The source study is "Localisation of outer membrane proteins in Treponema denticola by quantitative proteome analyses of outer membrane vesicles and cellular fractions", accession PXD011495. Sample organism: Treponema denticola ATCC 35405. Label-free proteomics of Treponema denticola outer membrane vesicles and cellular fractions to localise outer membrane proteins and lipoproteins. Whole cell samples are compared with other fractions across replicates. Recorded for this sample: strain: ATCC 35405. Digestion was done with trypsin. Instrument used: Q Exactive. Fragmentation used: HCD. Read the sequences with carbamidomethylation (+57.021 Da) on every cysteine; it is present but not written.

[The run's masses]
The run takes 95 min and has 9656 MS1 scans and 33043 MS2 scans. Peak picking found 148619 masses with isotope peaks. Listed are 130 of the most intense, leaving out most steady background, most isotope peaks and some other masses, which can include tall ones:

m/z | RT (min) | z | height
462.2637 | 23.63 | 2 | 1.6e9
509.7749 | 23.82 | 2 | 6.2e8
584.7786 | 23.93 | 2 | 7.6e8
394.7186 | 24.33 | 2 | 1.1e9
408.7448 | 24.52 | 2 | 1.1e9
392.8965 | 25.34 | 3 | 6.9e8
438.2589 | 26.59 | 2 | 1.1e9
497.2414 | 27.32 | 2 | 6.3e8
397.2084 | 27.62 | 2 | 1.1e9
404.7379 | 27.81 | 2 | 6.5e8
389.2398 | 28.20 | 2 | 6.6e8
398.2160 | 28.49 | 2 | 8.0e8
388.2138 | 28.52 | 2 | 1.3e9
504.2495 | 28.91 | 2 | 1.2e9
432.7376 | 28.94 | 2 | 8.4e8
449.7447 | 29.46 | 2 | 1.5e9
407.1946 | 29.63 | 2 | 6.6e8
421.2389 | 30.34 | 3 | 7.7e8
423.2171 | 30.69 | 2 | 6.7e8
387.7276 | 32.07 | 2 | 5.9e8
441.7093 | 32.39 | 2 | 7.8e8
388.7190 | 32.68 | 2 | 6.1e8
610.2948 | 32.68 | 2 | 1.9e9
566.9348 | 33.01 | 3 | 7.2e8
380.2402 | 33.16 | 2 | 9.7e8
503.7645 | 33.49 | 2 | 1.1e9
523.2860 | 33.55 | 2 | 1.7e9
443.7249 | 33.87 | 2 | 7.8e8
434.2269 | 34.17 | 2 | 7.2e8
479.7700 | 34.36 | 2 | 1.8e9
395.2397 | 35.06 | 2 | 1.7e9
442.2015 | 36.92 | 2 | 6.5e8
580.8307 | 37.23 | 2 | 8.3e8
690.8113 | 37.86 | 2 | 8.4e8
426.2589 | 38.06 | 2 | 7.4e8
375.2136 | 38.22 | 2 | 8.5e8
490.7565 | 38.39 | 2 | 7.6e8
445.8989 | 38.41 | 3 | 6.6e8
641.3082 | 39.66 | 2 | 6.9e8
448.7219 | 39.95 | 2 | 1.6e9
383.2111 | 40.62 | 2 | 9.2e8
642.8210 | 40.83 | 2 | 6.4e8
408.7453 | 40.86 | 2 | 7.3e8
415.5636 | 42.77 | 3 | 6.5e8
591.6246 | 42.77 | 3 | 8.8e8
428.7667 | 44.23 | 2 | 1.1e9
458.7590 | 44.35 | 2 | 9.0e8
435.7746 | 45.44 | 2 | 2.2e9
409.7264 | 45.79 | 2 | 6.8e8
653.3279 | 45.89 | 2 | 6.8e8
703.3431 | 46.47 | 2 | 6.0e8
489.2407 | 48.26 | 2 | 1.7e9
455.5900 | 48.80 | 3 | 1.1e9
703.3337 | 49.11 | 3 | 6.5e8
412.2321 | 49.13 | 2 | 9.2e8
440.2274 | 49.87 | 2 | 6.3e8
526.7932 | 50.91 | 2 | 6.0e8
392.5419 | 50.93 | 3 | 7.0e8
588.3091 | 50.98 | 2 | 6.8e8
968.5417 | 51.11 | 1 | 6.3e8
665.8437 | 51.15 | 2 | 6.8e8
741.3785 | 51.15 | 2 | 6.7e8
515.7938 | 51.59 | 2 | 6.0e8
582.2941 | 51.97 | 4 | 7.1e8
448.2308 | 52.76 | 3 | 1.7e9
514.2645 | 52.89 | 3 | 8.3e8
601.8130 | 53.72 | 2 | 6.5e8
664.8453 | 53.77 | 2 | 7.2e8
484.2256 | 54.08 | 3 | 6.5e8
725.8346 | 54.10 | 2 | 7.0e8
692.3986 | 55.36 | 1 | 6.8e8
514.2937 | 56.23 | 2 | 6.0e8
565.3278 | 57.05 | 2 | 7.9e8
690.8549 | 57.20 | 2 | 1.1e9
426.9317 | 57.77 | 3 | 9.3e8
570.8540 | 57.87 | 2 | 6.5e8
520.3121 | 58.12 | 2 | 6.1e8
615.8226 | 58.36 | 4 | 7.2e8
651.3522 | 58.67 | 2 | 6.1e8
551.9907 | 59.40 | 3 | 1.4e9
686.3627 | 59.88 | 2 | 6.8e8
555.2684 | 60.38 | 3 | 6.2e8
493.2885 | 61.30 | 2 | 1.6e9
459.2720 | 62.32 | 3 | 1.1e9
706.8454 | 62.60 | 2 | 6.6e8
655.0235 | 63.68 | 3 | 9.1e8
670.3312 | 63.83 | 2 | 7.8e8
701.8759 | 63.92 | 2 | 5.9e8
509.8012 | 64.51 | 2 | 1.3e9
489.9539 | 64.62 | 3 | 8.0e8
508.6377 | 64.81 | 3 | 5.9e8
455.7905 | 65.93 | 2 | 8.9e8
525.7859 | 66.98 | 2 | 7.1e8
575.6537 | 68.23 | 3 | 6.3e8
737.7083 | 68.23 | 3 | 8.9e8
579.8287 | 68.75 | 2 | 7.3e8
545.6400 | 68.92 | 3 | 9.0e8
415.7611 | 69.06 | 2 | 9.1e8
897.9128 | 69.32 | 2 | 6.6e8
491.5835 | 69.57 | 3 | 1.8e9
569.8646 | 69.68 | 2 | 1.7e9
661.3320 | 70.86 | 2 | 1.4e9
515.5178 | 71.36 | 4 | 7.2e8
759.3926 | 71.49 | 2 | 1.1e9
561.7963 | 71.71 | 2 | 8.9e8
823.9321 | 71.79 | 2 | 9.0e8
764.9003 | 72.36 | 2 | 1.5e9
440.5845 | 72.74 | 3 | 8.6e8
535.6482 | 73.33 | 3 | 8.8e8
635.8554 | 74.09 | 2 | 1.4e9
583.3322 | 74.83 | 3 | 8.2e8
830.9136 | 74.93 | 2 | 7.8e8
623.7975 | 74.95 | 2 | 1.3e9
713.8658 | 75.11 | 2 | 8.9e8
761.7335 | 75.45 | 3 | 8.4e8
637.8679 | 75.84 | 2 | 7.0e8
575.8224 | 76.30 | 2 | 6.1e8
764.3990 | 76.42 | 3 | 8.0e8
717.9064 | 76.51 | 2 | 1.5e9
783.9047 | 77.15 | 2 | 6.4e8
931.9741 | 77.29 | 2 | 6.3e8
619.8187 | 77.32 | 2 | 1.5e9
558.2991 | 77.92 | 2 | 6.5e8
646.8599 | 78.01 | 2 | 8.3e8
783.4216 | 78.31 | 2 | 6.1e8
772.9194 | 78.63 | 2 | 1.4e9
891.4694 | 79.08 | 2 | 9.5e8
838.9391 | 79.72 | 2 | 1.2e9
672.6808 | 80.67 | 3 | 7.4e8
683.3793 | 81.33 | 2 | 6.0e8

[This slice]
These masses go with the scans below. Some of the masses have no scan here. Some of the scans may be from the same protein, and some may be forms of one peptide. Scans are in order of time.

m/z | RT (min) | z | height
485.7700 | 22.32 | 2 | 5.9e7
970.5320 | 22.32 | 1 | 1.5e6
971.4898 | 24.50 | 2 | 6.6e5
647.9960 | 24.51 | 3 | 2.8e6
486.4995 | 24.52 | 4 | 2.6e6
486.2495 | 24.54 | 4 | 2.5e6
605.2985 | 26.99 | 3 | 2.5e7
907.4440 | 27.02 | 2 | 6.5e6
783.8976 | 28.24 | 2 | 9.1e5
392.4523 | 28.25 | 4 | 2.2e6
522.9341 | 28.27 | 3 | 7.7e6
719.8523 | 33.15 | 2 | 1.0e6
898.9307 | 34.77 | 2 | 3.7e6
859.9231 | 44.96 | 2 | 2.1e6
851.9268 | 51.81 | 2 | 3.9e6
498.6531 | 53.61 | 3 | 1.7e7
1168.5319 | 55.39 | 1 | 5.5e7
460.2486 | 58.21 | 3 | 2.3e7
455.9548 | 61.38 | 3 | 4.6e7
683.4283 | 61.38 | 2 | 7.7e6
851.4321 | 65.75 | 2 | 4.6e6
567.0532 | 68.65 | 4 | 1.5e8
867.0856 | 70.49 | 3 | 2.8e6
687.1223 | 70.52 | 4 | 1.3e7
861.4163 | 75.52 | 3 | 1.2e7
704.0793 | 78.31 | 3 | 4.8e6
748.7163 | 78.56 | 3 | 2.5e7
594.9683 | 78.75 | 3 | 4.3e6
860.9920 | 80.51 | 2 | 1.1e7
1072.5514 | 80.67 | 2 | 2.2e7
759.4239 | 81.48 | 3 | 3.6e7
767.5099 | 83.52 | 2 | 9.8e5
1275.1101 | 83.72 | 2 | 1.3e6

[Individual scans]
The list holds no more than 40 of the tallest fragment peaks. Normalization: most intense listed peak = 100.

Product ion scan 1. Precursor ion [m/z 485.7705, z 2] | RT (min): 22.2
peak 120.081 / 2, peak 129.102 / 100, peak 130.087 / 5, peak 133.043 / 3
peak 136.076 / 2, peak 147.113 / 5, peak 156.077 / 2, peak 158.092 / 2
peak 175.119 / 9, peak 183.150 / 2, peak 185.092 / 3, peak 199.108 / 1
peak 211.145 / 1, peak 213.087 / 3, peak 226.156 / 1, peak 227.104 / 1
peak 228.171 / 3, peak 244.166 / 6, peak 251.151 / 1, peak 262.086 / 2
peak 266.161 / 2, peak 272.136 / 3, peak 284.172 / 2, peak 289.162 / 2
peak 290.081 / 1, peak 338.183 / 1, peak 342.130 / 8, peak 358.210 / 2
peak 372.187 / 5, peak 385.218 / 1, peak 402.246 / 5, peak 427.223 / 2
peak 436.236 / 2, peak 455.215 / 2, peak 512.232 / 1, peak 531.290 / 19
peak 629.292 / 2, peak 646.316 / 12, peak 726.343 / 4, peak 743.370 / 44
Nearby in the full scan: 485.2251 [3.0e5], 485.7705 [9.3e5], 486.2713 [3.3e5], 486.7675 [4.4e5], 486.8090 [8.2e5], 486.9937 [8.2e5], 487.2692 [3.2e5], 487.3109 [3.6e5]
Peptide: VKPDEINR
Confidence: near certain
Source protein: Chemotaxis protein CheA (cheA, F7IW68)
Assigned peaks: 743.370 y6 | 531.290 y4 | 646.316 y5 | 175.119 y1 | 342.130 internal PDE | 372.187 y6(2+) | 402.246 y3 | 726.343 y6-NH3 | 213.087 internal PD | 272.136 y2-NH3 | 228.171 b2 | 185.092 internal PD-CO | 289.162 y2 | 455.215 internal PDEI | 158.092 y1-NH3 | 436.236 y7(2+) | 629.292 y5-NH3 | 385.218 y3-NH3 | 226.156 internal KP | 211.145 b2-NH3

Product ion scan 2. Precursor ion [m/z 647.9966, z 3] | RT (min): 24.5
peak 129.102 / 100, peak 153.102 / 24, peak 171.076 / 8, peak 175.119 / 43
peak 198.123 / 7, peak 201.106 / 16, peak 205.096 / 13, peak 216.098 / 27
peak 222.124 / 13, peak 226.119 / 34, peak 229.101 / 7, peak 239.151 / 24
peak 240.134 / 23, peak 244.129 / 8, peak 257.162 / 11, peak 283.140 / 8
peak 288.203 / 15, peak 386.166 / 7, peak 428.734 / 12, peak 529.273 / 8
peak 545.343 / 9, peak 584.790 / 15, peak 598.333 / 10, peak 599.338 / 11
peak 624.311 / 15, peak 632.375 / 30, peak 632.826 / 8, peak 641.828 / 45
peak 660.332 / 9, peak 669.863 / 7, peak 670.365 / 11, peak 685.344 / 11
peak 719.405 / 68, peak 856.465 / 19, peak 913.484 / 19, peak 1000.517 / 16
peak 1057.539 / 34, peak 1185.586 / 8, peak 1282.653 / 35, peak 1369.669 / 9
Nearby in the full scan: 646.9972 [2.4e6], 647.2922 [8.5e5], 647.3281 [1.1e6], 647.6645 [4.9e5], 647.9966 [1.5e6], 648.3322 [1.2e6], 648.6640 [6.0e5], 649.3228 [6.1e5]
Peptide: KQSQTSPQGSGHSSGSILR
Confidence: near certain
Source protein: Chemotaxis protein CheA (cheA, F7IW68)
Assigned peaks: 719.405 y7 | 641.828 y13(2+) | 175.119 y1 | 1282.653 y13 | 226.119 internal PQ | 1057.539 y11 | 632.375 y6 | 216.098 internal QS | 239.151 b2-H2O | 240.134 b2-NH3 | 856.465 y8 | 913.484 y9 | 1000.517 y10 | 288.203 y2 | 584.790 y12-NH3(2+) | 428.734 y8(2+) | 685.344 y14(2+) | 257.162 b2 | 545.343 y5 | 660.332 b6 | 632.826 y13-H2O(2+) | 529.273 y11(2+) | 283.140 internal PQG | 198.123 internal PQ-CO

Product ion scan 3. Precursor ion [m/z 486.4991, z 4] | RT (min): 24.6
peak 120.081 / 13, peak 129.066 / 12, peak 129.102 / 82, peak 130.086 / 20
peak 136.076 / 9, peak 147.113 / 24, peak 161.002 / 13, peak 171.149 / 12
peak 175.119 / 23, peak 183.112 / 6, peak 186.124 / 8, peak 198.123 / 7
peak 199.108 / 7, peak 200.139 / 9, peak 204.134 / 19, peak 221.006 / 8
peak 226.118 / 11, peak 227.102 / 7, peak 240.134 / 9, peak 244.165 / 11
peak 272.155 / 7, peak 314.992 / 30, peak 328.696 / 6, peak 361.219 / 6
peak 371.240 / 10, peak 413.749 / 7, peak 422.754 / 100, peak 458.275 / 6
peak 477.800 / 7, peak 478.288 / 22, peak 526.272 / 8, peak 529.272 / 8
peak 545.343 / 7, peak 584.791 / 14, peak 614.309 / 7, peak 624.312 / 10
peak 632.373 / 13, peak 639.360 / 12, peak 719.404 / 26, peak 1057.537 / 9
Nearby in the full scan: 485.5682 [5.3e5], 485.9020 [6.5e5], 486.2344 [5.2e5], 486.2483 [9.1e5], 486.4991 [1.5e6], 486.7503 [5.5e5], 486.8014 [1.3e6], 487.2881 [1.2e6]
Peptide: KQSQTSPQGSGHSSGSILR isolated at M+1
Confidence: very likely
Source protein: Chemotaxis protein CheA (cheA, F7IW68)
Assigned peaks: 719.404 y7 | 175.119 y1 | 584.791 y12-NH3(2+) | 632.373 y6 | 120.081 b2-H2O(2+) | 1057.537 y11 | 240.134 b2-NH3 | 529.272 y11(2+) | 545.343 y5

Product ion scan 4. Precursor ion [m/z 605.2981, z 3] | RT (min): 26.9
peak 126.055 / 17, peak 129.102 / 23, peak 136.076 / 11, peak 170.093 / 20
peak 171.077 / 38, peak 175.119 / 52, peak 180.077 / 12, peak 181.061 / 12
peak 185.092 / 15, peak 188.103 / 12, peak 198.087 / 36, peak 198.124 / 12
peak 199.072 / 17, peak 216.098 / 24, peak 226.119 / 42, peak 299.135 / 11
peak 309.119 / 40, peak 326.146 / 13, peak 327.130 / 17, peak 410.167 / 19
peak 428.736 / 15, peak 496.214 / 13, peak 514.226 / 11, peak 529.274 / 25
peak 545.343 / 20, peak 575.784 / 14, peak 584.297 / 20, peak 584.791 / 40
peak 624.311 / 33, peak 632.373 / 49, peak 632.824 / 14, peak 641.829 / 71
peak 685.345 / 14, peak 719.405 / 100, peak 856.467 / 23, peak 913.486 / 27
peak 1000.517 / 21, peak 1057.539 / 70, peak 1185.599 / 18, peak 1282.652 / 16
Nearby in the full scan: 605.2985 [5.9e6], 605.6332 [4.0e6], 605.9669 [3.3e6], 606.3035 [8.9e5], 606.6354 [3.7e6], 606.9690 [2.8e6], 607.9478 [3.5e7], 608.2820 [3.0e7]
Against scan 2, this peptide measures about 128.10 Da lighter. Recurring here: that scan's y8(2+), y9, y10, y11, y11(2+), y13, y13(2+) and y14(2+).
Peptide: QSQTSPQGSGHSSGSILR
Confidence: near certain
Source protein: Chemotaxis protein CheA (cheA, F7IW68)
Assigned peaks: 719.405 y7 | 641.829 y13(2+) | 1057.539 y11 | 175.119 y1 | 632.373 y6 | 226.119 internal PQ | 584.791 y12-NH3(2+) | 198.087 b2-H2O | 913.486 y9 | 529.274 y11(2+) | 216.098 b2 | 856.467 y8 | 1000.517 y10 | 545.343 y5 | 584.297 y12-H2O(2+) | 1185.599 y12 | 199.072 b2-NH3 | 327.130 b3-NH3 | 1282.652 y13 | 185.092 internal SP | 428.736 y8(2+) | 632.824 y13-H2O(2+) | 685.345 y14(2+) | 326.146 b3-H2O | 188.103 a2 | 198.124 internal PQ-CO | 514.226 b5-H2O

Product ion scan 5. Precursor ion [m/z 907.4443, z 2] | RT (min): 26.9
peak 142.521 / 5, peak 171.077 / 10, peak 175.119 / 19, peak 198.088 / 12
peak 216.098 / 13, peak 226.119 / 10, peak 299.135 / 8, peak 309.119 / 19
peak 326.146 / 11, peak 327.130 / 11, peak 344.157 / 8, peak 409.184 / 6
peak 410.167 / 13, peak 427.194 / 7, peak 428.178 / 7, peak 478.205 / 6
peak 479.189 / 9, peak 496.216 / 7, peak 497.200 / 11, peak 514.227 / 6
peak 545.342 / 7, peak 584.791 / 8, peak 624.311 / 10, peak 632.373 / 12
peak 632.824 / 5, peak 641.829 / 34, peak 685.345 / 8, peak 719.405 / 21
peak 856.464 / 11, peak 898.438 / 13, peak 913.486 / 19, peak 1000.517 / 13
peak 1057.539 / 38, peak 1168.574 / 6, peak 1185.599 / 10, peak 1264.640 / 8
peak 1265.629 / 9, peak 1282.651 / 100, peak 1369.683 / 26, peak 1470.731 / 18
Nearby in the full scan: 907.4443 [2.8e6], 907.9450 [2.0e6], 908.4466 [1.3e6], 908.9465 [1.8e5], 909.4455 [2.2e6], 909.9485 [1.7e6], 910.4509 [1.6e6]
Same neutral mass as scan 4, in a different charge state and at about the same time. Recurring here: scan 4's y8, y9, y10, y11, y12, y13, y13(2+) and y14(2+).
Peptide: QSQTSPQGSGHSSGSILR
Confidence: near certain
Source protein: Chemotaxis protein CheA (cheA, F7IW68)
Assigned peaks: 1282.651 y13 | 1057.539 y11 | 641.829 y13(2+) | 1369.683 y14 | 719.405 y7 | 175.119 y1 | 913.486 y9 | 1470.731 y15 | 898.438 prec-H2O(2+) | 216.098 b2 | 1000.517 y10 | 198.088 b2-H2O | 632.373 y6 | 856.464 y8 | 326.146 b3-H2O | 327.130 b3-NH3 | 226.119 internal PQ | 1185.599 y12 | 1265.629 y13-NH3 | 685.345 y14(2+) | 1264.640 y13-H2O | 584.791 y12-NH3(2+) | 344.157 b3 | 545.342 y5 | 428.178 b4-NH3 | 427.194 b4-H2O | 514.227 b5-H2O | 1168.574 y12-NH3 | 632.824 y13-H2O(2+)

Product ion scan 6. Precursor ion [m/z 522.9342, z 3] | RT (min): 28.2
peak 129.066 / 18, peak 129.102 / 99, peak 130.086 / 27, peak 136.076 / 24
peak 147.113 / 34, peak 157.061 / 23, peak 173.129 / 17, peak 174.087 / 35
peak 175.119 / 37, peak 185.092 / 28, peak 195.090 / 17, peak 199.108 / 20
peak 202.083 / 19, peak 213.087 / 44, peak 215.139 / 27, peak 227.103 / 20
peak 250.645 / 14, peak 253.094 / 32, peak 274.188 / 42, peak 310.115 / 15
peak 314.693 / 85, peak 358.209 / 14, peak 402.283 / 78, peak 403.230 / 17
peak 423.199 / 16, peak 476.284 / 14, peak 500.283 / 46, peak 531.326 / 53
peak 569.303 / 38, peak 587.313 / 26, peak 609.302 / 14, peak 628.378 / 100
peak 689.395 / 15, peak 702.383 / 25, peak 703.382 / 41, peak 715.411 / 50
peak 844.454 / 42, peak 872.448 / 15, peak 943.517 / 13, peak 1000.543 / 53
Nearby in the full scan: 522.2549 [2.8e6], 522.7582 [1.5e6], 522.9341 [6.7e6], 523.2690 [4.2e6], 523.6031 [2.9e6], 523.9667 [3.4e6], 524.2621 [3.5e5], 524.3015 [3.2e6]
Peptide: NSLDHGVESPEVRK
Confidence: near certain
Source protein: Chemotaxis protein CheA (cheA, F7IW68)
Assigned peaks: 628.378 y5 | 129.102 y1-H2O | 314.693 y5(2+) | 402.283 y3 | 1000.543 y9 | 531.326 y4 | 715.411 y6 | 844.454 y7 | 569.303 y10(2+) | 174.087 a2 | 147.113 y1 | 253.094 internal DH | 185.092 internal SP | 130.086 y1-NH3 | 227.103 internal PE | 199.108 internal PE-CO | 202.083 b2 | 195.090 internal HG | 423.199 internal LDHG | 310.115 internal DHG | 358.209 y6(2+) | 943.517 y8

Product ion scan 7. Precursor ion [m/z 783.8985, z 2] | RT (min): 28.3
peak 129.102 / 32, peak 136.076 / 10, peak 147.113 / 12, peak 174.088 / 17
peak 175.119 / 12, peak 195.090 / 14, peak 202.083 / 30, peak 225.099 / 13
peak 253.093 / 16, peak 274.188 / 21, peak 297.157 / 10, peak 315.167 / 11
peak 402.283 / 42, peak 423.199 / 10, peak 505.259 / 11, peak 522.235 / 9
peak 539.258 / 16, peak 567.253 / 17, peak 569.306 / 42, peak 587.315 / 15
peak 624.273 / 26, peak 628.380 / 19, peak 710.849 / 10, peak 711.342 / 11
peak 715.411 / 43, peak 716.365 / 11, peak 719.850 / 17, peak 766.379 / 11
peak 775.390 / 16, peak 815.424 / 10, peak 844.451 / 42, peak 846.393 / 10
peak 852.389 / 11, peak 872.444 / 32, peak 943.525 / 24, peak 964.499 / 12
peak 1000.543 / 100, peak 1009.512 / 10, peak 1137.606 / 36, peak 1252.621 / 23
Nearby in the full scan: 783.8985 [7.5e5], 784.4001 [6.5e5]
Same neutral mass as scan 6, in a different charge state and at about the same time. Shared peaks include that scan's y1, y3, y5, y6, y7, y8, y9 and y10(2+).
Peptide: NSLDHGVESPEVRK
Confidence: near certain
Source protein: Chemotaxis protein CheA (cheA, F7IW68)
Assigned peaks: 1000.543 y9 | 715.411 y6 | 569.306 y10(2+) | 402.283 y3 | 844.451 y7 | 1137.606 y10 | 129.102 y1-H2O | 202.083 b2 | 624.273 b6 | 943.525 y8 | 1252.621 y11 | 628.380 y5 | 567.253 b5 | 174.088 a2 | 775.390 prec-NH3(2+) | 539.258 a5 | 253.093 internal DH | 195.090 internal HG | 225.099 internal DH-CO | 147.113 y1 | 315.167 b3 | 852.389 b8 | 423.199 internal LDHG | 710.849 b13(2+) | 297.157 b3-H2O

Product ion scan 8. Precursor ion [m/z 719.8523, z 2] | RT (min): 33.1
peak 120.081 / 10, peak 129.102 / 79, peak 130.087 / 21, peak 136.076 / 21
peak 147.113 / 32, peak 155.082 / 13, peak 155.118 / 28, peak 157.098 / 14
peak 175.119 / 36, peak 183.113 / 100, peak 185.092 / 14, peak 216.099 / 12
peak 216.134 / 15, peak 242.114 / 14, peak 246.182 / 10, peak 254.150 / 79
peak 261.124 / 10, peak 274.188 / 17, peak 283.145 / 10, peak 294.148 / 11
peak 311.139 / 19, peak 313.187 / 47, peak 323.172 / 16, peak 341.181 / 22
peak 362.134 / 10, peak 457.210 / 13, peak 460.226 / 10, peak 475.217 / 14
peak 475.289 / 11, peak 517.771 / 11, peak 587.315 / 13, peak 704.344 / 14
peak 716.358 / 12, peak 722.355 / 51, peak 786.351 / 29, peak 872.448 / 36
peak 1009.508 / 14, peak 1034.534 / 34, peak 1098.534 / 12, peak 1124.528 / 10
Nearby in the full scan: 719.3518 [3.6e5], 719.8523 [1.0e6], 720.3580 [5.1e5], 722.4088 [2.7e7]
Compared with scan 6, this peptide measures about 128.09 Da lighter. Moved by the same mass: that scan's y3 to 274.188 (y2 here), y6 to 587.315 (y5 here), y7 to 716.358 (y6 here), y9 to 872.448 (y8 here).
Peptide: NSLDHGVESPEVR
Confidence: very likely
Source protein: Chemotaxis protein CheA (cheA, F7IW68)
Assigned peaks: 872.448 y8 | 175.119 y1 | 274.188 y2 | 1009.508 y9 | 587.315 y5 | 716.358 y6 | 1124.528 y10

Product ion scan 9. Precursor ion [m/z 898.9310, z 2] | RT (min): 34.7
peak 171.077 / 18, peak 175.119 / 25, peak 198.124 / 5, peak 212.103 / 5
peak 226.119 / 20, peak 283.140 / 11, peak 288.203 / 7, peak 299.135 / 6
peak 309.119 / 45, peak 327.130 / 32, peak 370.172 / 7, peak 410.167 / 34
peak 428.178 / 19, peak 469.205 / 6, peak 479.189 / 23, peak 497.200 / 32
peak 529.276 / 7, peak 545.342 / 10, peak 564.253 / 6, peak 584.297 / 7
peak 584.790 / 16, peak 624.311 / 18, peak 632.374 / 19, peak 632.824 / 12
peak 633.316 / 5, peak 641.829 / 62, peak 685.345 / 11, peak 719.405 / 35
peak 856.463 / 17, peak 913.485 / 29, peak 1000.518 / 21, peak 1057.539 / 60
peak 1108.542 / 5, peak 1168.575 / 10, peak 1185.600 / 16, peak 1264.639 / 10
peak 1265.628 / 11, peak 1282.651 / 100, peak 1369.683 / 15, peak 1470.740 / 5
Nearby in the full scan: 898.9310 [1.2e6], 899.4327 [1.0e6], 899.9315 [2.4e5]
Against scan 4, this peptide measures about 17.03 Da lighter. Shared peaks include scan 4's y9, y10, y11, y11(2+), y12, y13, y13(2+) and y14(2+).
Peptide: (-17.03)-QSQTSPQGSGHSSGSILR
Confidence: near certain
Source protein: Chemotaxis protein CheA (cheA, F7IW68)
Assigned peaks: 1282.651 y13 | 641.829 y13(2+) | 1057.539 y11 | 309.119 b3-H2O | 719.405 y7 | 410.167 b4-H2O | 327.130 b3 | 497.200 b5-H2O | 913.485 y9 | 175.119 y1 | 1000.518 y10 | 226.119 internal PQ | 632.374 y6 | 428.178 b4 | 171.077 a2 | 856.463 y8 | 1185.600 y12 | 584.790 y12-NH3(2+) | 1369.683 y14 | 632.824 y13-H2O(2+) | 283.140 internal PQG | 685.345 y14(2+) | 1265.628 y13-NH3 | 545.342 y5 | 1264.639 y13-H2O | 1168.575 y12-NH3 | 288.203 y2 | 529.276 y11(2+) | 370.172 internal SPQG | 584.297 y12-H2O(2+) | 564.253 internal PQGSGH | 299.135 a3 | 633.316 y13-NH3(2+) | 198.124 internal PQ-CO | 1470.740 y15

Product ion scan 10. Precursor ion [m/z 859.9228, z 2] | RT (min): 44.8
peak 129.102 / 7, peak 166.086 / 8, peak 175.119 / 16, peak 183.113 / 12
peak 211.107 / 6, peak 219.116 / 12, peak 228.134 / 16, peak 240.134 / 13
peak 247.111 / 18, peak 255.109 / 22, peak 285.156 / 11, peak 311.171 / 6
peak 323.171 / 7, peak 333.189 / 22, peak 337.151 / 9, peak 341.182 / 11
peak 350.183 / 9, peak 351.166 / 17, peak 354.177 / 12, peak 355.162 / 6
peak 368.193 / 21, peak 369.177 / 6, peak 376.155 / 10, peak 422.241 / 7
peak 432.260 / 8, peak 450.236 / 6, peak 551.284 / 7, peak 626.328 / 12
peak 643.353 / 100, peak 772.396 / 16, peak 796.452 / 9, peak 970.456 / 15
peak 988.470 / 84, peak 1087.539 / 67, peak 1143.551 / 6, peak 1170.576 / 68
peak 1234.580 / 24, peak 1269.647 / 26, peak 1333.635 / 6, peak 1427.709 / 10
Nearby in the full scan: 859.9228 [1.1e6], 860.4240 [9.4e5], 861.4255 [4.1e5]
Peptide: LNGTVM(+15.99)VESEPNVGTR
Confidence: near certain
Source protein: Chemotaxis protein CheA (cheA, F7IW68)
Assigned peaks: 643.353 y6 | 988.470 y9 | 1170.576 y11-CH4SO | 1087.539 y10 | 1269.647 y12-CH4SO | 1234.580 y11 | 333.189 y3 | 368.193 b4-H2O | 247.111 internal VM(+15.99) | 175.119 y1 | 772.396 y7 | 228.134 b2 | 970.456 y9-H2O | 626.328 y6-NH3 | 219.116 internal VM(+15.99)-CO | 285.156 b3 | 1427.709 y14-CH4SO | 376.155 internal M(+15.99)VE | 432.260 y4 | 1333.635 y12 | 211.107 b2-NH3 | 311.171 internal PNV | 369.177 b4-NH3

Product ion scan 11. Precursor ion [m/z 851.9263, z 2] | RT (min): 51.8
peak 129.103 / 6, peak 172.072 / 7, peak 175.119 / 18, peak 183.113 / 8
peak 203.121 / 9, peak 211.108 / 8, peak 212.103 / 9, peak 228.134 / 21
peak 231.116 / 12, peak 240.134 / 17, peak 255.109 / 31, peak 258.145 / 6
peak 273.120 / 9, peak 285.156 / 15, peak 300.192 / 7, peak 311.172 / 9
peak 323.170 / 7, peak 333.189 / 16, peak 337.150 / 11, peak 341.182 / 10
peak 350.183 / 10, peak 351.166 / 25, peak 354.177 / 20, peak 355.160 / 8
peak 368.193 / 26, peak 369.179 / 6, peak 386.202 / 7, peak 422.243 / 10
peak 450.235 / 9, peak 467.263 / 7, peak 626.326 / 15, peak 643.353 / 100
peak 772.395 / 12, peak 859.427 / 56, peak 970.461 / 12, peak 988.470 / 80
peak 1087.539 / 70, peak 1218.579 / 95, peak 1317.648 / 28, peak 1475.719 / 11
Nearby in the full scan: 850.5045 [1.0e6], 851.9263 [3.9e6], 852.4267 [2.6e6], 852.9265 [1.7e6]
Against scan 10, the neutral mass is about 15.99 Da lighter. Recurring here: scan 10's b2, b3, y1, y3, y6, y7, y9 and y10. Shifted by that mass: scan 10's y11 to 1218.579, y12 to 1317.648.
Peptide: LNGTVMVESEPNVGTR
Confidence: near certain
Source protein: Chemotaxis protein CheA (cheA, F7IW68)
Assigned peaks: 643.353 y6 | 1218.579 y11 | 988.470 y9 | 1087.539 y10 | 859.427 y8 | 255.109 internal NGT-H2O | 1317.648 y12 | 368.193 b4-H2O | 228.134 b2 | 175.119 y1 | 240.134 internal GTV-H2O | 333.189 y3 | 285.156 b3 | 626.326 y6-NH3 | 231.116 internal VM | 772.395 y7 | 970.461 y9-H2O | 1475.719 y14 | 212.103 internal PN | 203.121 internal VM-CO | 311.172 internal PNV | 273.120 internal NGT | 211.108 b2-NH3 | 386.202 b4 | 467.263 b5-H2O | 172.072 internal NG | 258.145 internal GTV | 369.179 b4-NH3

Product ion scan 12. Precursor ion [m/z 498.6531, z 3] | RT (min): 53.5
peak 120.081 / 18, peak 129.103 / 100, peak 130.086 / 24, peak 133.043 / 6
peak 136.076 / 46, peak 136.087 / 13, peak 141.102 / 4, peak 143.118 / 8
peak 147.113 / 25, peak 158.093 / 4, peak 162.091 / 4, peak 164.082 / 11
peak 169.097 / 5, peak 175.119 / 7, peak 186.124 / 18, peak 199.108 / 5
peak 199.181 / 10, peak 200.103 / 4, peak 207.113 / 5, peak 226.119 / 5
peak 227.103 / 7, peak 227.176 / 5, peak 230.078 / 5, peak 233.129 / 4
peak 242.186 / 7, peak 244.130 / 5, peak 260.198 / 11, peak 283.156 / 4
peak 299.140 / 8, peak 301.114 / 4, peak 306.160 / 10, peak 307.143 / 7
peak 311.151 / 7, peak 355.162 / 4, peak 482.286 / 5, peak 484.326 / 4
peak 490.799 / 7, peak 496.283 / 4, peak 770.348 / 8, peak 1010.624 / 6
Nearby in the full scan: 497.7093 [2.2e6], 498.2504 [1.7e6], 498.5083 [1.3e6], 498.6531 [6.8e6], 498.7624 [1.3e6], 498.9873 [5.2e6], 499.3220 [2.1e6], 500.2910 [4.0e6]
Peptide: KGLGKPEQGILLLK
Confidence: very likely
Source protein: Chemotaxis protein CheA (cheA, F7IW68)
Assigned peaks: 129.103 y1-H2O | 147.113 y1 | 130.086 y1-NH3 | 186.124 b2 | 260.198 y2 | 242.186 y2-H2O | 1010.624 y9 | 169.097 b2-NH3 | 141.102 b3-H2O(2+) | 355.162 internal PEQ | 496.283 b10-NH3(2+) | 484.326 b5

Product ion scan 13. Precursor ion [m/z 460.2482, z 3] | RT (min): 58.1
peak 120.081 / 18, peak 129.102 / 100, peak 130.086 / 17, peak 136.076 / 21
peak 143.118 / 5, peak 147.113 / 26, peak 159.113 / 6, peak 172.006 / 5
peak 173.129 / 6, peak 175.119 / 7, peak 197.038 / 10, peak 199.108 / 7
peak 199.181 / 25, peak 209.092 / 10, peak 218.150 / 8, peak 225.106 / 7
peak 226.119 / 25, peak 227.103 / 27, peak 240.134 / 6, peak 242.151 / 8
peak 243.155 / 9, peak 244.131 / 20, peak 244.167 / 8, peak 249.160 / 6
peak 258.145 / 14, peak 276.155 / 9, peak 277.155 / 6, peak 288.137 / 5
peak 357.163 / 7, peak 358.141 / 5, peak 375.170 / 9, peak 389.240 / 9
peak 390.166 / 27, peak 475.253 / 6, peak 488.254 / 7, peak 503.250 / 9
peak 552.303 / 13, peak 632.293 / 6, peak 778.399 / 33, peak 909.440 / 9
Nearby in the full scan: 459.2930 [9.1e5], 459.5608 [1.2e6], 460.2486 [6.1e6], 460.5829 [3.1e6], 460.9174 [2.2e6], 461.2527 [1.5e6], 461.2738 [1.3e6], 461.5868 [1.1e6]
Peptide: LLDKMPEYLEK
Confidence: near certain
Source protein: Chemotaxis protein CheA (cheA, F7IW68)
Assigned peaks: 129.102 y1-H2O | 778.399 y6 | 390.166 internal PEY | 147.113 y1 | 199.181 a2 | 136.076 imm Y | 130.086 y1-NH3 | 258.145 y2-H2O | 552.303 y4 | 389.240 y3 | 375.170 internal DKM | 503.250 internal PEYL | 909.440 y7 | 276.155 y2 | 488.254 internal LDKM | 632.293 internal PEYLE | 358.141 internal MPE

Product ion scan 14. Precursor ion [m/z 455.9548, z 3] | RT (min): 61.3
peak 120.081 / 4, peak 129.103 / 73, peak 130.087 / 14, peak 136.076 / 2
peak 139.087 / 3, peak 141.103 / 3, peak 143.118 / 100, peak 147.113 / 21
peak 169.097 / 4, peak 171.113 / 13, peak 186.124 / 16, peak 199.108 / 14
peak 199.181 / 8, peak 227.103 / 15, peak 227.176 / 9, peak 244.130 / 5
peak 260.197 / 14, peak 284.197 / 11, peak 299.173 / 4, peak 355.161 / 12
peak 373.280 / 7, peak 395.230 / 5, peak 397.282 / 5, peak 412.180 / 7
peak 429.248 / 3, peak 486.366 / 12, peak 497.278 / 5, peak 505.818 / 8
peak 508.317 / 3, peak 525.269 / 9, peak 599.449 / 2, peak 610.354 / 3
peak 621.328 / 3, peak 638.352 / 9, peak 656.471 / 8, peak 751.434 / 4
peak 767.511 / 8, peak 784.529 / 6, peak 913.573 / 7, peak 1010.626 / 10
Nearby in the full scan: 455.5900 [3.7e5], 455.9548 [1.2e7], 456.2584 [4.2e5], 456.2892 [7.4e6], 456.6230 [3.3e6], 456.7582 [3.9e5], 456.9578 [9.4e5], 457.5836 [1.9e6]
Against scan 12, this peptide measures about 128.09 Da lighter. Recurring here: scan 12's y1, y2 and y9.
Peptide: GLGKPEQGILLLK
Confidence: near certain
Source protein: Chemotaxis protein CheA (cheA, F7IW68)
Assigned peaks: 143.118 a2 | 129.103 y1-H2O | 147.113 y1 | 186.124 internal GK | 227.103 internal PE | 260.197 y2 | 199.108 internal PE-CO | 130.087 y1-NH3 | 171.113 b2 | 355.161 internal PEQ | 486.366 y4 | 284.197 internal GIL | 1010.626 y9 | 525.269 internal PEQGI | 227.176 internal IL | 638.352 internal PEQGIL | 199.181 internal IL-CO | 656.471 y6 | 505.818 y9(2+) | 767.511 y7-NH3 | 412.180 internal PEQG | 373.280 y3 | 913.573 y8 | 784.529 y7 | 397.282 internal GILL | 299.173 internal QGI | 599.449 y5

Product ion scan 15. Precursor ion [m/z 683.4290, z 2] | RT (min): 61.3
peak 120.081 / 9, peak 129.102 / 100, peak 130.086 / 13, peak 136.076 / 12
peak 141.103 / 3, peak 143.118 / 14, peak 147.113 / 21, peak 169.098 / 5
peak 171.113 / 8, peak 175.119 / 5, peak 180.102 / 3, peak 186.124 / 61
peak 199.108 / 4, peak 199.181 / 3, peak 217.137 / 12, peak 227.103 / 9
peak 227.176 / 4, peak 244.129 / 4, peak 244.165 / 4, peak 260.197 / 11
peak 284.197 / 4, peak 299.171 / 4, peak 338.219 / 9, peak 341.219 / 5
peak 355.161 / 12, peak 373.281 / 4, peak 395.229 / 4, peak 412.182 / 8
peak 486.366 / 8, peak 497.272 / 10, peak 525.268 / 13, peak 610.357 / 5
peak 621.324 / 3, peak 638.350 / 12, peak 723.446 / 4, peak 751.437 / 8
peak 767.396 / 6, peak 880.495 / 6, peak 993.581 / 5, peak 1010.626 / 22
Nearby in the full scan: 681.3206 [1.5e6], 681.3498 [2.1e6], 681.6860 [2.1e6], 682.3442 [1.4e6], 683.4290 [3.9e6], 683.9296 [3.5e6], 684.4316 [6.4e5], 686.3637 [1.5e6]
The same neutral mass as scan 14, at another charge and at about the same time. Shared peaks include scan 14's b2, y1, y2, y3, y4 and y9.
Peptide: GLGKPEQGILLLK
Confidence: near certain
Source protein: Chemotaxis protein CheA (cheA, F7IW68)
Assigned peaks: 129.102 y1-H2O | 1010.626 y9 | 147.113 y1 | 143.118 a2 | 525.268 internal PEQGI | 130.086 y1-NH3 | 355.161 internal PEQ | 638.350 internal PEQGIL | 260.197 y2 | 338.219 b4-H2O | 171.113 b2 | 486.366 y4 | 412.182 internal PEQG | 880.495 b9 | 993.581 b10 | 373.281 y3 | 284.197 internal GIL | 299.171 internal QGI

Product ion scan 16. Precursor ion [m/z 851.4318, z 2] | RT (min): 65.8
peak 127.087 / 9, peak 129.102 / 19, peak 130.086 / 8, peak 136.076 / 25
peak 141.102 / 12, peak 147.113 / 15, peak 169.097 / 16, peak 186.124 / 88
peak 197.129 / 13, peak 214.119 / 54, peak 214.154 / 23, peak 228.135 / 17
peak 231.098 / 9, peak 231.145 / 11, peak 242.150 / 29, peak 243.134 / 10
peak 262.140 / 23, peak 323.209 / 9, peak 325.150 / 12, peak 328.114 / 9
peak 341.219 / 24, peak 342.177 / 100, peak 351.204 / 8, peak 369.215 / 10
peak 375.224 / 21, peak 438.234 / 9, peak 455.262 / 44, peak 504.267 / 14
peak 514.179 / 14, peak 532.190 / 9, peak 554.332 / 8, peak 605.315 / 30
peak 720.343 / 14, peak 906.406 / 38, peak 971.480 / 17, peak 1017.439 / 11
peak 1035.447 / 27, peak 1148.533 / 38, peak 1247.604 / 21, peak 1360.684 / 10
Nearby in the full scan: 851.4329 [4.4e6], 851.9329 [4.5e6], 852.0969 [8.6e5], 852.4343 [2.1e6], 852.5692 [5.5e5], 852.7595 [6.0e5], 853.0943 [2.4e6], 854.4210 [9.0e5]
Peptide: NVQLVIEGEDTELDK
Confidence: near certain
Source protein: Chemotaxis protein CheA (cheA, F7IW68)
Assigned peaks: 342.177 b3 | 186.124 a2 | 214.119 b2 | 455.262 b4 | 906.406 y8 | 1148.533 y10 | 605.315 y5 | 242.150 internal QL | 1035.447 y9 | 341.219 internal VQL | 214.154 internal QL-CO | 262.140 y2 | 375.224 y3 | 1247.604 y11 | 129.102 y1-H2O | 228.135 internal VQ | 147.113 y1 | 720.343 y6 | 504.267 y4 | 325.150 b3-NH3 | 1017.439 y9-H2O | 1360.684 y12 | 243.134 internal IE | 438.234 b4-NH3 | 231.098 internal TE | 130.086 y1-NH3 | 554.332 b5

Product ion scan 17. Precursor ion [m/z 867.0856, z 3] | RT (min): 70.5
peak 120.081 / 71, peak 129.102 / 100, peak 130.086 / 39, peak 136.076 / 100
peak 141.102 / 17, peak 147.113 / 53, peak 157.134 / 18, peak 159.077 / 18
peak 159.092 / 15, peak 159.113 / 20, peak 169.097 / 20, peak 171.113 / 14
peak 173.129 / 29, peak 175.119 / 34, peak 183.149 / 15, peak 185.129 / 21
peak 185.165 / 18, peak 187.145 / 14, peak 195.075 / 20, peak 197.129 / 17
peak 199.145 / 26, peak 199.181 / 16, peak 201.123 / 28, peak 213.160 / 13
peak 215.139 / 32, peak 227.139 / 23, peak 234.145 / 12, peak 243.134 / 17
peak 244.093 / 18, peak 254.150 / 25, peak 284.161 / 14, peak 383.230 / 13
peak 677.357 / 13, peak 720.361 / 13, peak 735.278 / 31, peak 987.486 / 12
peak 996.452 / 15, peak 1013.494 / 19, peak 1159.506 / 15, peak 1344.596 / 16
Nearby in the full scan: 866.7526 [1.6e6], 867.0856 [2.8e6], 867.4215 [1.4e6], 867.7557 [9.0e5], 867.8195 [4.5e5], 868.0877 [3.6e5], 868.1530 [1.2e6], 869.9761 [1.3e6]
Peptide: unassigned

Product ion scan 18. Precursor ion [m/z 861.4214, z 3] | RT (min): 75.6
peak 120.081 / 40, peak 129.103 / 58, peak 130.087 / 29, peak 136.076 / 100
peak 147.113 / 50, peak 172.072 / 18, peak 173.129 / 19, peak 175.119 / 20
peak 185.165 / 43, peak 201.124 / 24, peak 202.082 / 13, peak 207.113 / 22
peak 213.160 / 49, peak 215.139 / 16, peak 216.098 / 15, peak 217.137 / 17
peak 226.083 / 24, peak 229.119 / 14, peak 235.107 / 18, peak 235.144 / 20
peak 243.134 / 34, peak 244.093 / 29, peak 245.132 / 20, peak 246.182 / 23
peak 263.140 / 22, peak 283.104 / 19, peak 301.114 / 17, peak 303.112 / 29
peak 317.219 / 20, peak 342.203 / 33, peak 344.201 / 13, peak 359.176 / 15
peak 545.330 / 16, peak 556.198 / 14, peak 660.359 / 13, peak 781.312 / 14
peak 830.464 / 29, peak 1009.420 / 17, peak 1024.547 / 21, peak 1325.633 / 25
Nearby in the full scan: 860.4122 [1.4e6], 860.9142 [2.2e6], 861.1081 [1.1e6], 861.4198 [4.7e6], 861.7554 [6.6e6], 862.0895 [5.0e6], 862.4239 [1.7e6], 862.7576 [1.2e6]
Peptide: ASNEGNMIVIEVADDGHGIDVEAVK
Confidence: very likely
Source protein: Chemotaxis protein CheA (cheA, F7IW68)
Assigned peaks: 129.103 y1-H2O | 147.113 y1 | 342.203 internal VIE | 130.087 y1-NH3 | 830.464 y8 | 303.112 internal GNM | 1325.633 y13 | 246.182 y2 | 1024.547 y10 | 317.219 y3 | 283.104 internal NEG-H2O | 301.114 internal NEG | 545.330 y5 | 359.176 internal NMI | 556.198 b6-NH3 | 660.359 y6 | 344.201 internal MIV

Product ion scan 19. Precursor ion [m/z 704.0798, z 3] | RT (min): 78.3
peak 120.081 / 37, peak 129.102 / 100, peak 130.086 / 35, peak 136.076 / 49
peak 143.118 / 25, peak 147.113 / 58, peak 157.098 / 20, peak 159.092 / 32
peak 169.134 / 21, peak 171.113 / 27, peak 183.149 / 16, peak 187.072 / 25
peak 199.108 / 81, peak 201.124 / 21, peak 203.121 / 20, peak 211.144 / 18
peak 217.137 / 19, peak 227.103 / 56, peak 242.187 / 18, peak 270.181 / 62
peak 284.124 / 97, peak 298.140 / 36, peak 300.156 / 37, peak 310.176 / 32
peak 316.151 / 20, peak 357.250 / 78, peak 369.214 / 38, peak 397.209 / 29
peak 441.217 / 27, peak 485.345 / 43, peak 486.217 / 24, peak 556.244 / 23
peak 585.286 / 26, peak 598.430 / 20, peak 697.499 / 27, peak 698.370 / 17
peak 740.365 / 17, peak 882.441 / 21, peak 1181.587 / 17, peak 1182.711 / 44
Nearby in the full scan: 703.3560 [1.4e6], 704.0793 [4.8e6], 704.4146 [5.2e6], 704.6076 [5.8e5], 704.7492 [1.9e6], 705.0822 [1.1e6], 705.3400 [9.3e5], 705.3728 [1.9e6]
Peptide: VGLMVDSLIGEEAVVIKPLK
Confidence: very likely
Source protein: Chemotaxis protein CheA (cheA, F7IW68)
Assigned peaks: 129.102 a2 | 357.250 y3 | 270.181 b3 | 147.113 y1 | 1182.711 y11 | 485.345 y4 | 300.156 internal IGE | 298.140 internal DSL-H2O | 130.086 y1-NH3 | 697.499 y6 | 598.430 y5 | 316.151 internal DSL | 157.098 b2 | 242.187 a3

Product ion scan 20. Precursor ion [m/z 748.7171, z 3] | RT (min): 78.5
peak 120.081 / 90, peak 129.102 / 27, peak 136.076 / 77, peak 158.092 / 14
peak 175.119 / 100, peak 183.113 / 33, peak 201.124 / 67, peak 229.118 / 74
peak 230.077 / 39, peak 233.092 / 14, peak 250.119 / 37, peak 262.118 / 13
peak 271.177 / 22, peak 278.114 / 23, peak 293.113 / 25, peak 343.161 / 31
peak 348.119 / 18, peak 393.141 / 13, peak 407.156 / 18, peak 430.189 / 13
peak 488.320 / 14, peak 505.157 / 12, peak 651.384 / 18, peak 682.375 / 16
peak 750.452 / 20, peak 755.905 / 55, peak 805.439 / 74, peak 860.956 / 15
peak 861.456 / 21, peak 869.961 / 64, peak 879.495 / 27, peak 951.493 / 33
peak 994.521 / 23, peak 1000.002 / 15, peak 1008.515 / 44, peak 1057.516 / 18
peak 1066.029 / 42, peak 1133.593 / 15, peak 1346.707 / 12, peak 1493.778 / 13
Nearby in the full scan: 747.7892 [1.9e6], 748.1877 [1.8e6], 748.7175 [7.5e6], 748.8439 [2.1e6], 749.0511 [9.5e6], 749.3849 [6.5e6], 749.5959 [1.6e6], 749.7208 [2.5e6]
Peptide: IDNYEVFNVRDEVYSLLR
Confidence: near certain
Source protein: Chemotaxis protein CheA (cheA, F7IW68)
Assigned peaks: 175.119 y1 | 120.081 imm F | 136.076 imm Y | 805.439 y13(2+) | 229.118 b2 | 201.124 a2 | 869.961 y14(2+) | 755.905 y12(2+) | 1008.515 y16(2+) | 1066.029 y17(2+) | 230.077 internal DN | 250.119 internal NY-CO | 951.493 y15(2+) | 343.161 b3 | 879.495 y7 | 293.113 internal YE | 278.114 internal NY | 994.521 y8 | 271.177 y2-NH3 | 861.456 y14-H2O(2+) M+1 | 750.452 y6 | 651.384 y5 | 1057.516 y17-NH3(2+) | 407.156 internal NYE | 682.375 y11(2+) | 860.956 y14-H2O(2+) | 1133.593 y9-NH3 | 1000.002 y16-NH3(2+) | 488.320 y4 | 158.092 y1-NH3 | 393.141 internal DNY | 262.118 internal FN | 1493.778 y12-NH3 | 1346.707 y11-NH3

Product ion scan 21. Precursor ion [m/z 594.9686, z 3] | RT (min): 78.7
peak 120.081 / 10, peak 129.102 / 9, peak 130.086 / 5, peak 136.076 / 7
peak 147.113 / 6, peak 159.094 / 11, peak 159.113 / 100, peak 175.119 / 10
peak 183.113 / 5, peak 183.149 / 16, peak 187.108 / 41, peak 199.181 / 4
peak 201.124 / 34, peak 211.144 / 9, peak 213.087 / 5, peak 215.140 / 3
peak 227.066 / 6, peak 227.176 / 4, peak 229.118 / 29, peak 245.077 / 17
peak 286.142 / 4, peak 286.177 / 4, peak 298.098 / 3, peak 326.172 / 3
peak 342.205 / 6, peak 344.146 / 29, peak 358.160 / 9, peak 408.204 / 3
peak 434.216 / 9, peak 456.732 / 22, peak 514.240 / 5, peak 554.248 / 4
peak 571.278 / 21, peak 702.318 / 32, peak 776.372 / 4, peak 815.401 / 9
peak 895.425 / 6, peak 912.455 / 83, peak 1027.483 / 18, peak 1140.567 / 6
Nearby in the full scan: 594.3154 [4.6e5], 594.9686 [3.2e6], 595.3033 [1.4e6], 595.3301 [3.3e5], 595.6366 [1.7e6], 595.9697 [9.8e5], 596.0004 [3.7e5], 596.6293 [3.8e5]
Peptide: SVVEDLLDPIMHCVR
Confidence: near certain
Source protein: Chemotaxis protein CheA (cheA, F7IW68)
Assigned peaks: 159.113 a2 | 912.455 y7 | 187.108 b2 | 201.124 internal VE-CO | 702.318 y5 | 344.146 internal VED | 229.118 internal VE | 456.732 y7(2+) | 571.278 y4 | 1027.483 y8 | 245.077 internal ED | 183.149 internal PI-CO | 175.119 y1 | 211.144 internal PI | 358.160 internal EDL | 434.216 y3 | 815.401 y6 | 342.205 internal DLL | 1140.567 y9 | 227.066 internal ED-H2O | 895.425 y7-NH3 | 514.240 y8(2+) | 213.087 internal DP | 286.177 b3 | 554.248 y4-NH3 | 286.142 y4(2+) | 199.181 internal LL-CO | 227.176 internal LL | 326.172 internal LDP | 298.098 internal HC | 408.204 y6(2+)

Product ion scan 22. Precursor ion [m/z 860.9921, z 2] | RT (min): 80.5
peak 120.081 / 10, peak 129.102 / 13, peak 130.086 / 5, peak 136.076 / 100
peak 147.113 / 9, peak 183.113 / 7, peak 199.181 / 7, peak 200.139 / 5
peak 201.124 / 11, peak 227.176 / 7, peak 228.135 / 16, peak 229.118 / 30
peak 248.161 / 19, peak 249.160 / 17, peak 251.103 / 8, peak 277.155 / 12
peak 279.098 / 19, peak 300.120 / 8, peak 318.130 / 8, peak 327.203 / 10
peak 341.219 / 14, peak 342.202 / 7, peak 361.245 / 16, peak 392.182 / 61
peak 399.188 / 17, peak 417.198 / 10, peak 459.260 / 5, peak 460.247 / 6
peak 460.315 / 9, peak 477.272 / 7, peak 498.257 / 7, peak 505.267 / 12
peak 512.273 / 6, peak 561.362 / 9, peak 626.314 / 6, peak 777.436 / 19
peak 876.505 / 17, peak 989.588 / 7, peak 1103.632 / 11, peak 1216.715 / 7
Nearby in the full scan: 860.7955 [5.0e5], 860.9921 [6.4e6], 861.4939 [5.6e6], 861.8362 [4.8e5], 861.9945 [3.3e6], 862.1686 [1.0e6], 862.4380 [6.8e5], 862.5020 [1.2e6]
Peptide: IDYLLNLVSETVITK
Confidence: near certain
Source protein: Chemotaxis protein CheA (cheA, F7IW68)
Assigned peaks: 136.076 imm Y | 392.182 b3 | 229.118 b2 | 777.436 y7 | 248.161 y2 | 279.098 internal DY | 876.505 y8 | 249.160 internal YL-CO | 228.135 internal LN | 361.245 y3 | 341.219 internal LLN | 129.102 y1-H2O | 505.267 b4 | 277.155 internal YL | 1103.632 y10 | 201.124 a2 | 417.198 internal VSET | 327.203 internal NLV | 561.362 y5 | 147.113 y1 | 460.315 y4 | 251.103 internal DY-CO | 300.120 internal SET-H2O | 318.130 internal SET | 1216.715 y11 | 989.588 y9 | 199.181 internal LL-CO | 227.176 internal LL | 477.272 a4 | 200.139 internal LN-CO | 130.086 y1-NH3

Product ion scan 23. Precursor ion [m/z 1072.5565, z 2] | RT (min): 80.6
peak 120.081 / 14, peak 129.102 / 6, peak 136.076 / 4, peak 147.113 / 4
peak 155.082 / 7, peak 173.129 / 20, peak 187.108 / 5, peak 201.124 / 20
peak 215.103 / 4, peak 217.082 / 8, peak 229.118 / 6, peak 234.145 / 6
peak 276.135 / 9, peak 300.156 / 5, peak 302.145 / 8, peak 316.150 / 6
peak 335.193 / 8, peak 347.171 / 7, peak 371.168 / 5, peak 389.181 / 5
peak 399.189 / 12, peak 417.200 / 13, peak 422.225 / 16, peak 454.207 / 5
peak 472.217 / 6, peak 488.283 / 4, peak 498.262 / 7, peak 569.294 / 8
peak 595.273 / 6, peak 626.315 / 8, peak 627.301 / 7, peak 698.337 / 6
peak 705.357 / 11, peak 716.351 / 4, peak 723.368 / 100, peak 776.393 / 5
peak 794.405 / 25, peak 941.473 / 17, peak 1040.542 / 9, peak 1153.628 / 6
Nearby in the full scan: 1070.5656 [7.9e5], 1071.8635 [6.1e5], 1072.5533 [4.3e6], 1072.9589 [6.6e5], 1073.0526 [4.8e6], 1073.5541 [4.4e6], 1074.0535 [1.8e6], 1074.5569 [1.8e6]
Peptide: SLTDVEAFQLVFAPGFSTSK
Confidence: very likely
Source protein: Chemotaxis protein CheA (cheA, F7IW68)
Assigned peaks: 723.368 y7 | 794.405 y8 | 201.124 b2 | 173.129 a2 | 941.473 y9 | 422.225 y4 | 120.081 imm F | 417.200 b4 | 399.189 b4-H2O | 705.357 y7-H2O | 1040.542 y10 | 276.135 internal FQ | 217.082 internal TD | 335.193 y3 | 626.315 y6 | 569.294 y5 | 347.171 internal AFQ | 498.262 b5-H2O | 155.082 internal PG | 627.301 b6-H2O | 129.102 y1-H2O | 229.118 internal VE | 234.145 y2 | 316.150 internal TDV | 1153.628 y11 | 698.337 b7-H2O | 187.108 internal DV-CO | 389.181 internal PGFS | 300.156 internal VEA | 776.393 y8-H2O | 716.351 b7 | 147.113 y1 | 215.103 internal DV

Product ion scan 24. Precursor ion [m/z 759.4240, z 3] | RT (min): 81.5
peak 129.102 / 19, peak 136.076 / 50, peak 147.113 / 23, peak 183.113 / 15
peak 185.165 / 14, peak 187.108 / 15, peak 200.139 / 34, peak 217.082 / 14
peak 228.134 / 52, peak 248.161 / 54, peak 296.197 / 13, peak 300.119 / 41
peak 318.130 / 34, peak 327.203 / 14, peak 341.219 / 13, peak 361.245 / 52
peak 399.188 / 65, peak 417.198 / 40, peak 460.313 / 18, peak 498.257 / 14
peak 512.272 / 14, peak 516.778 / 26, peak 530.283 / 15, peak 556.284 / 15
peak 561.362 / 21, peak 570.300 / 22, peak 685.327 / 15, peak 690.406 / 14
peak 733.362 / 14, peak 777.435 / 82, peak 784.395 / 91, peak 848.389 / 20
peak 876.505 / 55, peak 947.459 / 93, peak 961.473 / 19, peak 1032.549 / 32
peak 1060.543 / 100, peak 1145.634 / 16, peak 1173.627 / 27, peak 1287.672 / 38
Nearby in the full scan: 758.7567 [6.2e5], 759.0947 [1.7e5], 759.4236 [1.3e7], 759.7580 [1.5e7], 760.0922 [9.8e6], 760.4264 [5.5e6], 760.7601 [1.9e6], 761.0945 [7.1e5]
Against scan 22, this peptide measures about 555.28 Da heavier. Recurring here: scan 22's y1, y2, y3, y4, y5, y7 and y8. Moved by the same mass: that scan's b2 to 784.395 (b7 here), b3 to 947.459 (b8 here), b4 to 1060.543 (b9 here).
Peptide: VDANRIDYLLNLVSETVITK
Confidence: near certain
Source protein: Chemotaxis protein CheA (cheA, F7IW68)
Assigned peaks: 1060.543 b9 | 947.459 b8 | 784.395 b7 | 777.435 y7 | 876.505 y8 | 248.161 y2 | 228.134 internal LN | 361.245 y3 | 136.076 imm Y | 300.119 internal SET-H2O | 417.198 internal VSET | 1287.672 b11 | 318.130 internal SET | 200.139 internal LN-CO | 1032.549 a9 | 1173.627 b10 | 147.113 y1 | 561.362 y5 | 129.102 y1-H2O | 460.313 y4 | 1145.634 a10 | 556.284 b5 | 187.108 a2 | 217.082 internal SE | 690.406 y6 | 327.203 internal NLV | 341.219 internal LLN

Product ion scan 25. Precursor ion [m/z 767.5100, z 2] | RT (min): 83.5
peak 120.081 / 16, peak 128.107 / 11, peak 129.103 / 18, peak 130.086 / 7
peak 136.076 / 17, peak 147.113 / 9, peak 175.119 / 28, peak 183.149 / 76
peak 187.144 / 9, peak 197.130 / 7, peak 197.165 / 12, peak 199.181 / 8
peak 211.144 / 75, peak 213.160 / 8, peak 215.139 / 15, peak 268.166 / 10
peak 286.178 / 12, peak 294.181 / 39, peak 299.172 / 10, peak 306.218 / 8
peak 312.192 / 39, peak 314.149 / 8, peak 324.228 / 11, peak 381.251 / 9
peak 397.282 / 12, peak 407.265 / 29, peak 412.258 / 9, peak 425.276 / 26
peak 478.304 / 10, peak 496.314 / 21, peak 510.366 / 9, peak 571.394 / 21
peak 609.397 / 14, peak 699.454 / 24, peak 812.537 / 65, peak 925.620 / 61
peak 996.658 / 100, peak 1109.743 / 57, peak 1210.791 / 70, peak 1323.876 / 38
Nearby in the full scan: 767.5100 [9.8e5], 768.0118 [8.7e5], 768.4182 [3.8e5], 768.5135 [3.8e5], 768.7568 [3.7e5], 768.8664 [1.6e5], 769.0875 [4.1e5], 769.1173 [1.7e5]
Peptide: LPLTLAIIQGLLIR
Confidence: near certain
Source protein: Chemotaxis protein CheA (cheA, F7IW68)
Assigned peaks: 996.658 y9 | 183.149 a2 | 211.144 b2 | 1210.791 y11 | 812.537 y7 | 925.620 y8 | 1109.743 y10 | 312.192 internal PLT | 294.181 internal PLT-H2O | 1323.876 y12 | 407.265 b4-H2O | 175.119 y1 | 425.276 b4 | 699.454 y6 | 571.394 y5 | 496.314 internal PLTLA | 215.139 internal LT | 609.397 b6 | 397.282 a4 | 286.178 internal TLA | 324.228 b3 | 299.172 internal IQG | 268.166 internal TLA-H2O | 187.144 internal LT-CO | 412.258 internal IIQG | 306.218 b3-H2O | 197.130 internal LT-H2O

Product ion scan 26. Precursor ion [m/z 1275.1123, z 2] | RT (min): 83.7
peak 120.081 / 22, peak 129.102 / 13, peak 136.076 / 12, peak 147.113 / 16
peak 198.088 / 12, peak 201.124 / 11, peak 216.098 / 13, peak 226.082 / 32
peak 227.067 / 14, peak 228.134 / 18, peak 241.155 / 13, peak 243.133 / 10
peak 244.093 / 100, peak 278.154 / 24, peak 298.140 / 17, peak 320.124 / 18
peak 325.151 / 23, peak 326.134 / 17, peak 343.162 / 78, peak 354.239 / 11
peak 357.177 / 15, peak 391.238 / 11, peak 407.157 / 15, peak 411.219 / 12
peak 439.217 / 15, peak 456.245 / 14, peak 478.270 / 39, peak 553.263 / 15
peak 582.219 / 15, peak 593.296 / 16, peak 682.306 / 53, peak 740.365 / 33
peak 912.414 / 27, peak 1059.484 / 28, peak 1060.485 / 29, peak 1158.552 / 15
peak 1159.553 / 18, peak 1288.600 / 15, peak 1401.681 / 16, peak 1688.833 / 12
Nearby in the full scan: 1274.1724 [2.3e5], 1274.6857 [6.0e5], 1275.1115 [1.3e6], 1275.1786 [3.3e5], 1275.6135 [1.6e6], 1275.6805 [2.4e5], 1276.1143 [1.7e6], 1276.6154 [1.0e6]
Peptide: QDVLNEYSSLLEVFGDFDSLMK
Confidence: near certain
Source protein: Chemotaxis protein CheA (cheA, F7IW68)
Assigned peaks: 244.093 b2 | 343.162 b3 | 682.306 b6-NH3 | 478.270 y4 | 740.365 y6 | 226.082 b2-H2O | 1060.485 y9 M+1 | 1059.484 y9 | 912.414 y8 | 278.154 y2 | 325.151 b3-H2O | 120.081 imm F | 320.124 internal FGD | 1159.553 y10 M+1 | 228.134 internal LN | 326.134 b3-NH3 | 147.113 y1 | 593.296 y5 | 553.263 b5-NH3 | 357.177 internal LNE | 439.217 b4-NH3 | 1158.552 y10 | 407.157 internal NEY | 227.067 b2-NH3 | 456.245 b4 | 216.098 a2 | 129.102 y1-H2O | 136.076 imm Y | 391.238 y3 | 201.124 internal SL | 243.133 internal LE

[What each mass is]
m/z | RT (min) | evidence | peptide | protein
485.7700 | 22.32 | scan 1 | VKPDEINR | cheA
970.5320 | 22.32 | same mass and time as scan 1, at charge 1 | VKPDEINR | cheA
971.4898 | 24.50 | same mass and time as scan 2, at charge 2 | KQSQTSPQGSGHSSGSILR | cheA
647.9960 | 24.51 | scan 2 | KQSQTSPQGSGHSSGSILR | cheA
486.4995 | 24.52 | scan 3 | KQSQTSPQGSGHSSGSILR isolated at M+1 | cheA
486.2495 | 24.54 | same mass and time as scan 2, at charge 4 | KQSQTSPQGSGHSSGSILR | cheA
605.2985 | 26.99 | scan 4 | QSQTSPQGSGHSSGSILR | cheA
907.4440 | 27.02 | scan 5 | QSQTSPQGSGHSSGSILR | cheA
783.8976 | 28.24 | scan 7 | NSLDHGVESPEVRK | cheA
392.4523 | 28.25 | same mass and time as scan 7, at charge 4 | NSLDHGVESPEVRK | cheA
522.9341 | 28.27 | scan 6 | NSLDHGVESPEVRK | cheA
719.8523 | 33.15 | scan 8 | NSLDHGVESPEVR | cheA
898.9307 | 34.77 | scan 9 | (-17.03)-QSQTSPQGSGHSSGSILR | cheA
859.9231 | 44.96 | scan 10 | LNGTVM(+15.99)VESEPNVGTR | cheA
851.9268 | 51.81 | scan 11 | LNGTVMVESEPNVGTR | cheA
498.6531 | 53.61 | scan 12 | KGLGKPEQGILLLK | cheA
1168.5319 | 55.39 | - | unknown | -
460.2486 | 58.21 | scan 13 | LLDKMPEYLEK | cheA
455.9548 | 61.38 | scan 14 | GLGKPEQGILLLK | cheA
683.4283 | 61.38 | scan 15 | GLGKPEQGILLLK | cheA
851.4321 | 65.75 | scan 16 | NVQLVIEGEDTELDK | cheA
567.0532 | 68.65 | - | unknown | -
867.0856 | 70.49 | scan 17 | unknown | -
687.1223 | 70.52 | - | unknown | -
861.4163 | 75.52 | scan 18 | ASNEGNMIVIEVADDGHGIDVEAVK | cheA
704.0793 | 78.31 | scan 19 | VGLMVDSLIGEEAVVIKPLK | cheA
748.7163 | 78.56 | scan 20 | IDNYEVFNVRDEVYSLLR | cheA
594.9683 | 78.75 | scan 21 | SVVEDLLDPIMHCVR | cheA
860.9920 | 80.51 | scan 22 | IDYLLNLVSETVITK | cheA
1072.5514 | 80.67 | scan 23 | SLTDVEAFQLVFAPGFSTSK | cheA
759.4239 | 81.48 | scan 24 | VDANRIDYLLNLVSETVITK | cheA
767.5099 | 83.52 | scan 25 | LPLTLAIIQGLLIR | cheA
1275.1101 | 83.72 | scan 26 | QDVLNEYSSLLEVFGDFDSLMK | cheA

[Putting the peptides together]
- Scans 1, 2, 3, 4, 5, 6, 7, 8, 9, 10, 11, 12, 13, 14, 15, 16, 18, 19, 20, 21, 22, 23, 24, 25 and 26: 19 peptides of Chemotaxis protein CheA (cheA, F7IW68). These scans cover residues 325-363, 394-404, 416-437, 490-571, 585-604, 626-641, 646-659, 678-703 and 733-752 of its 801 residues.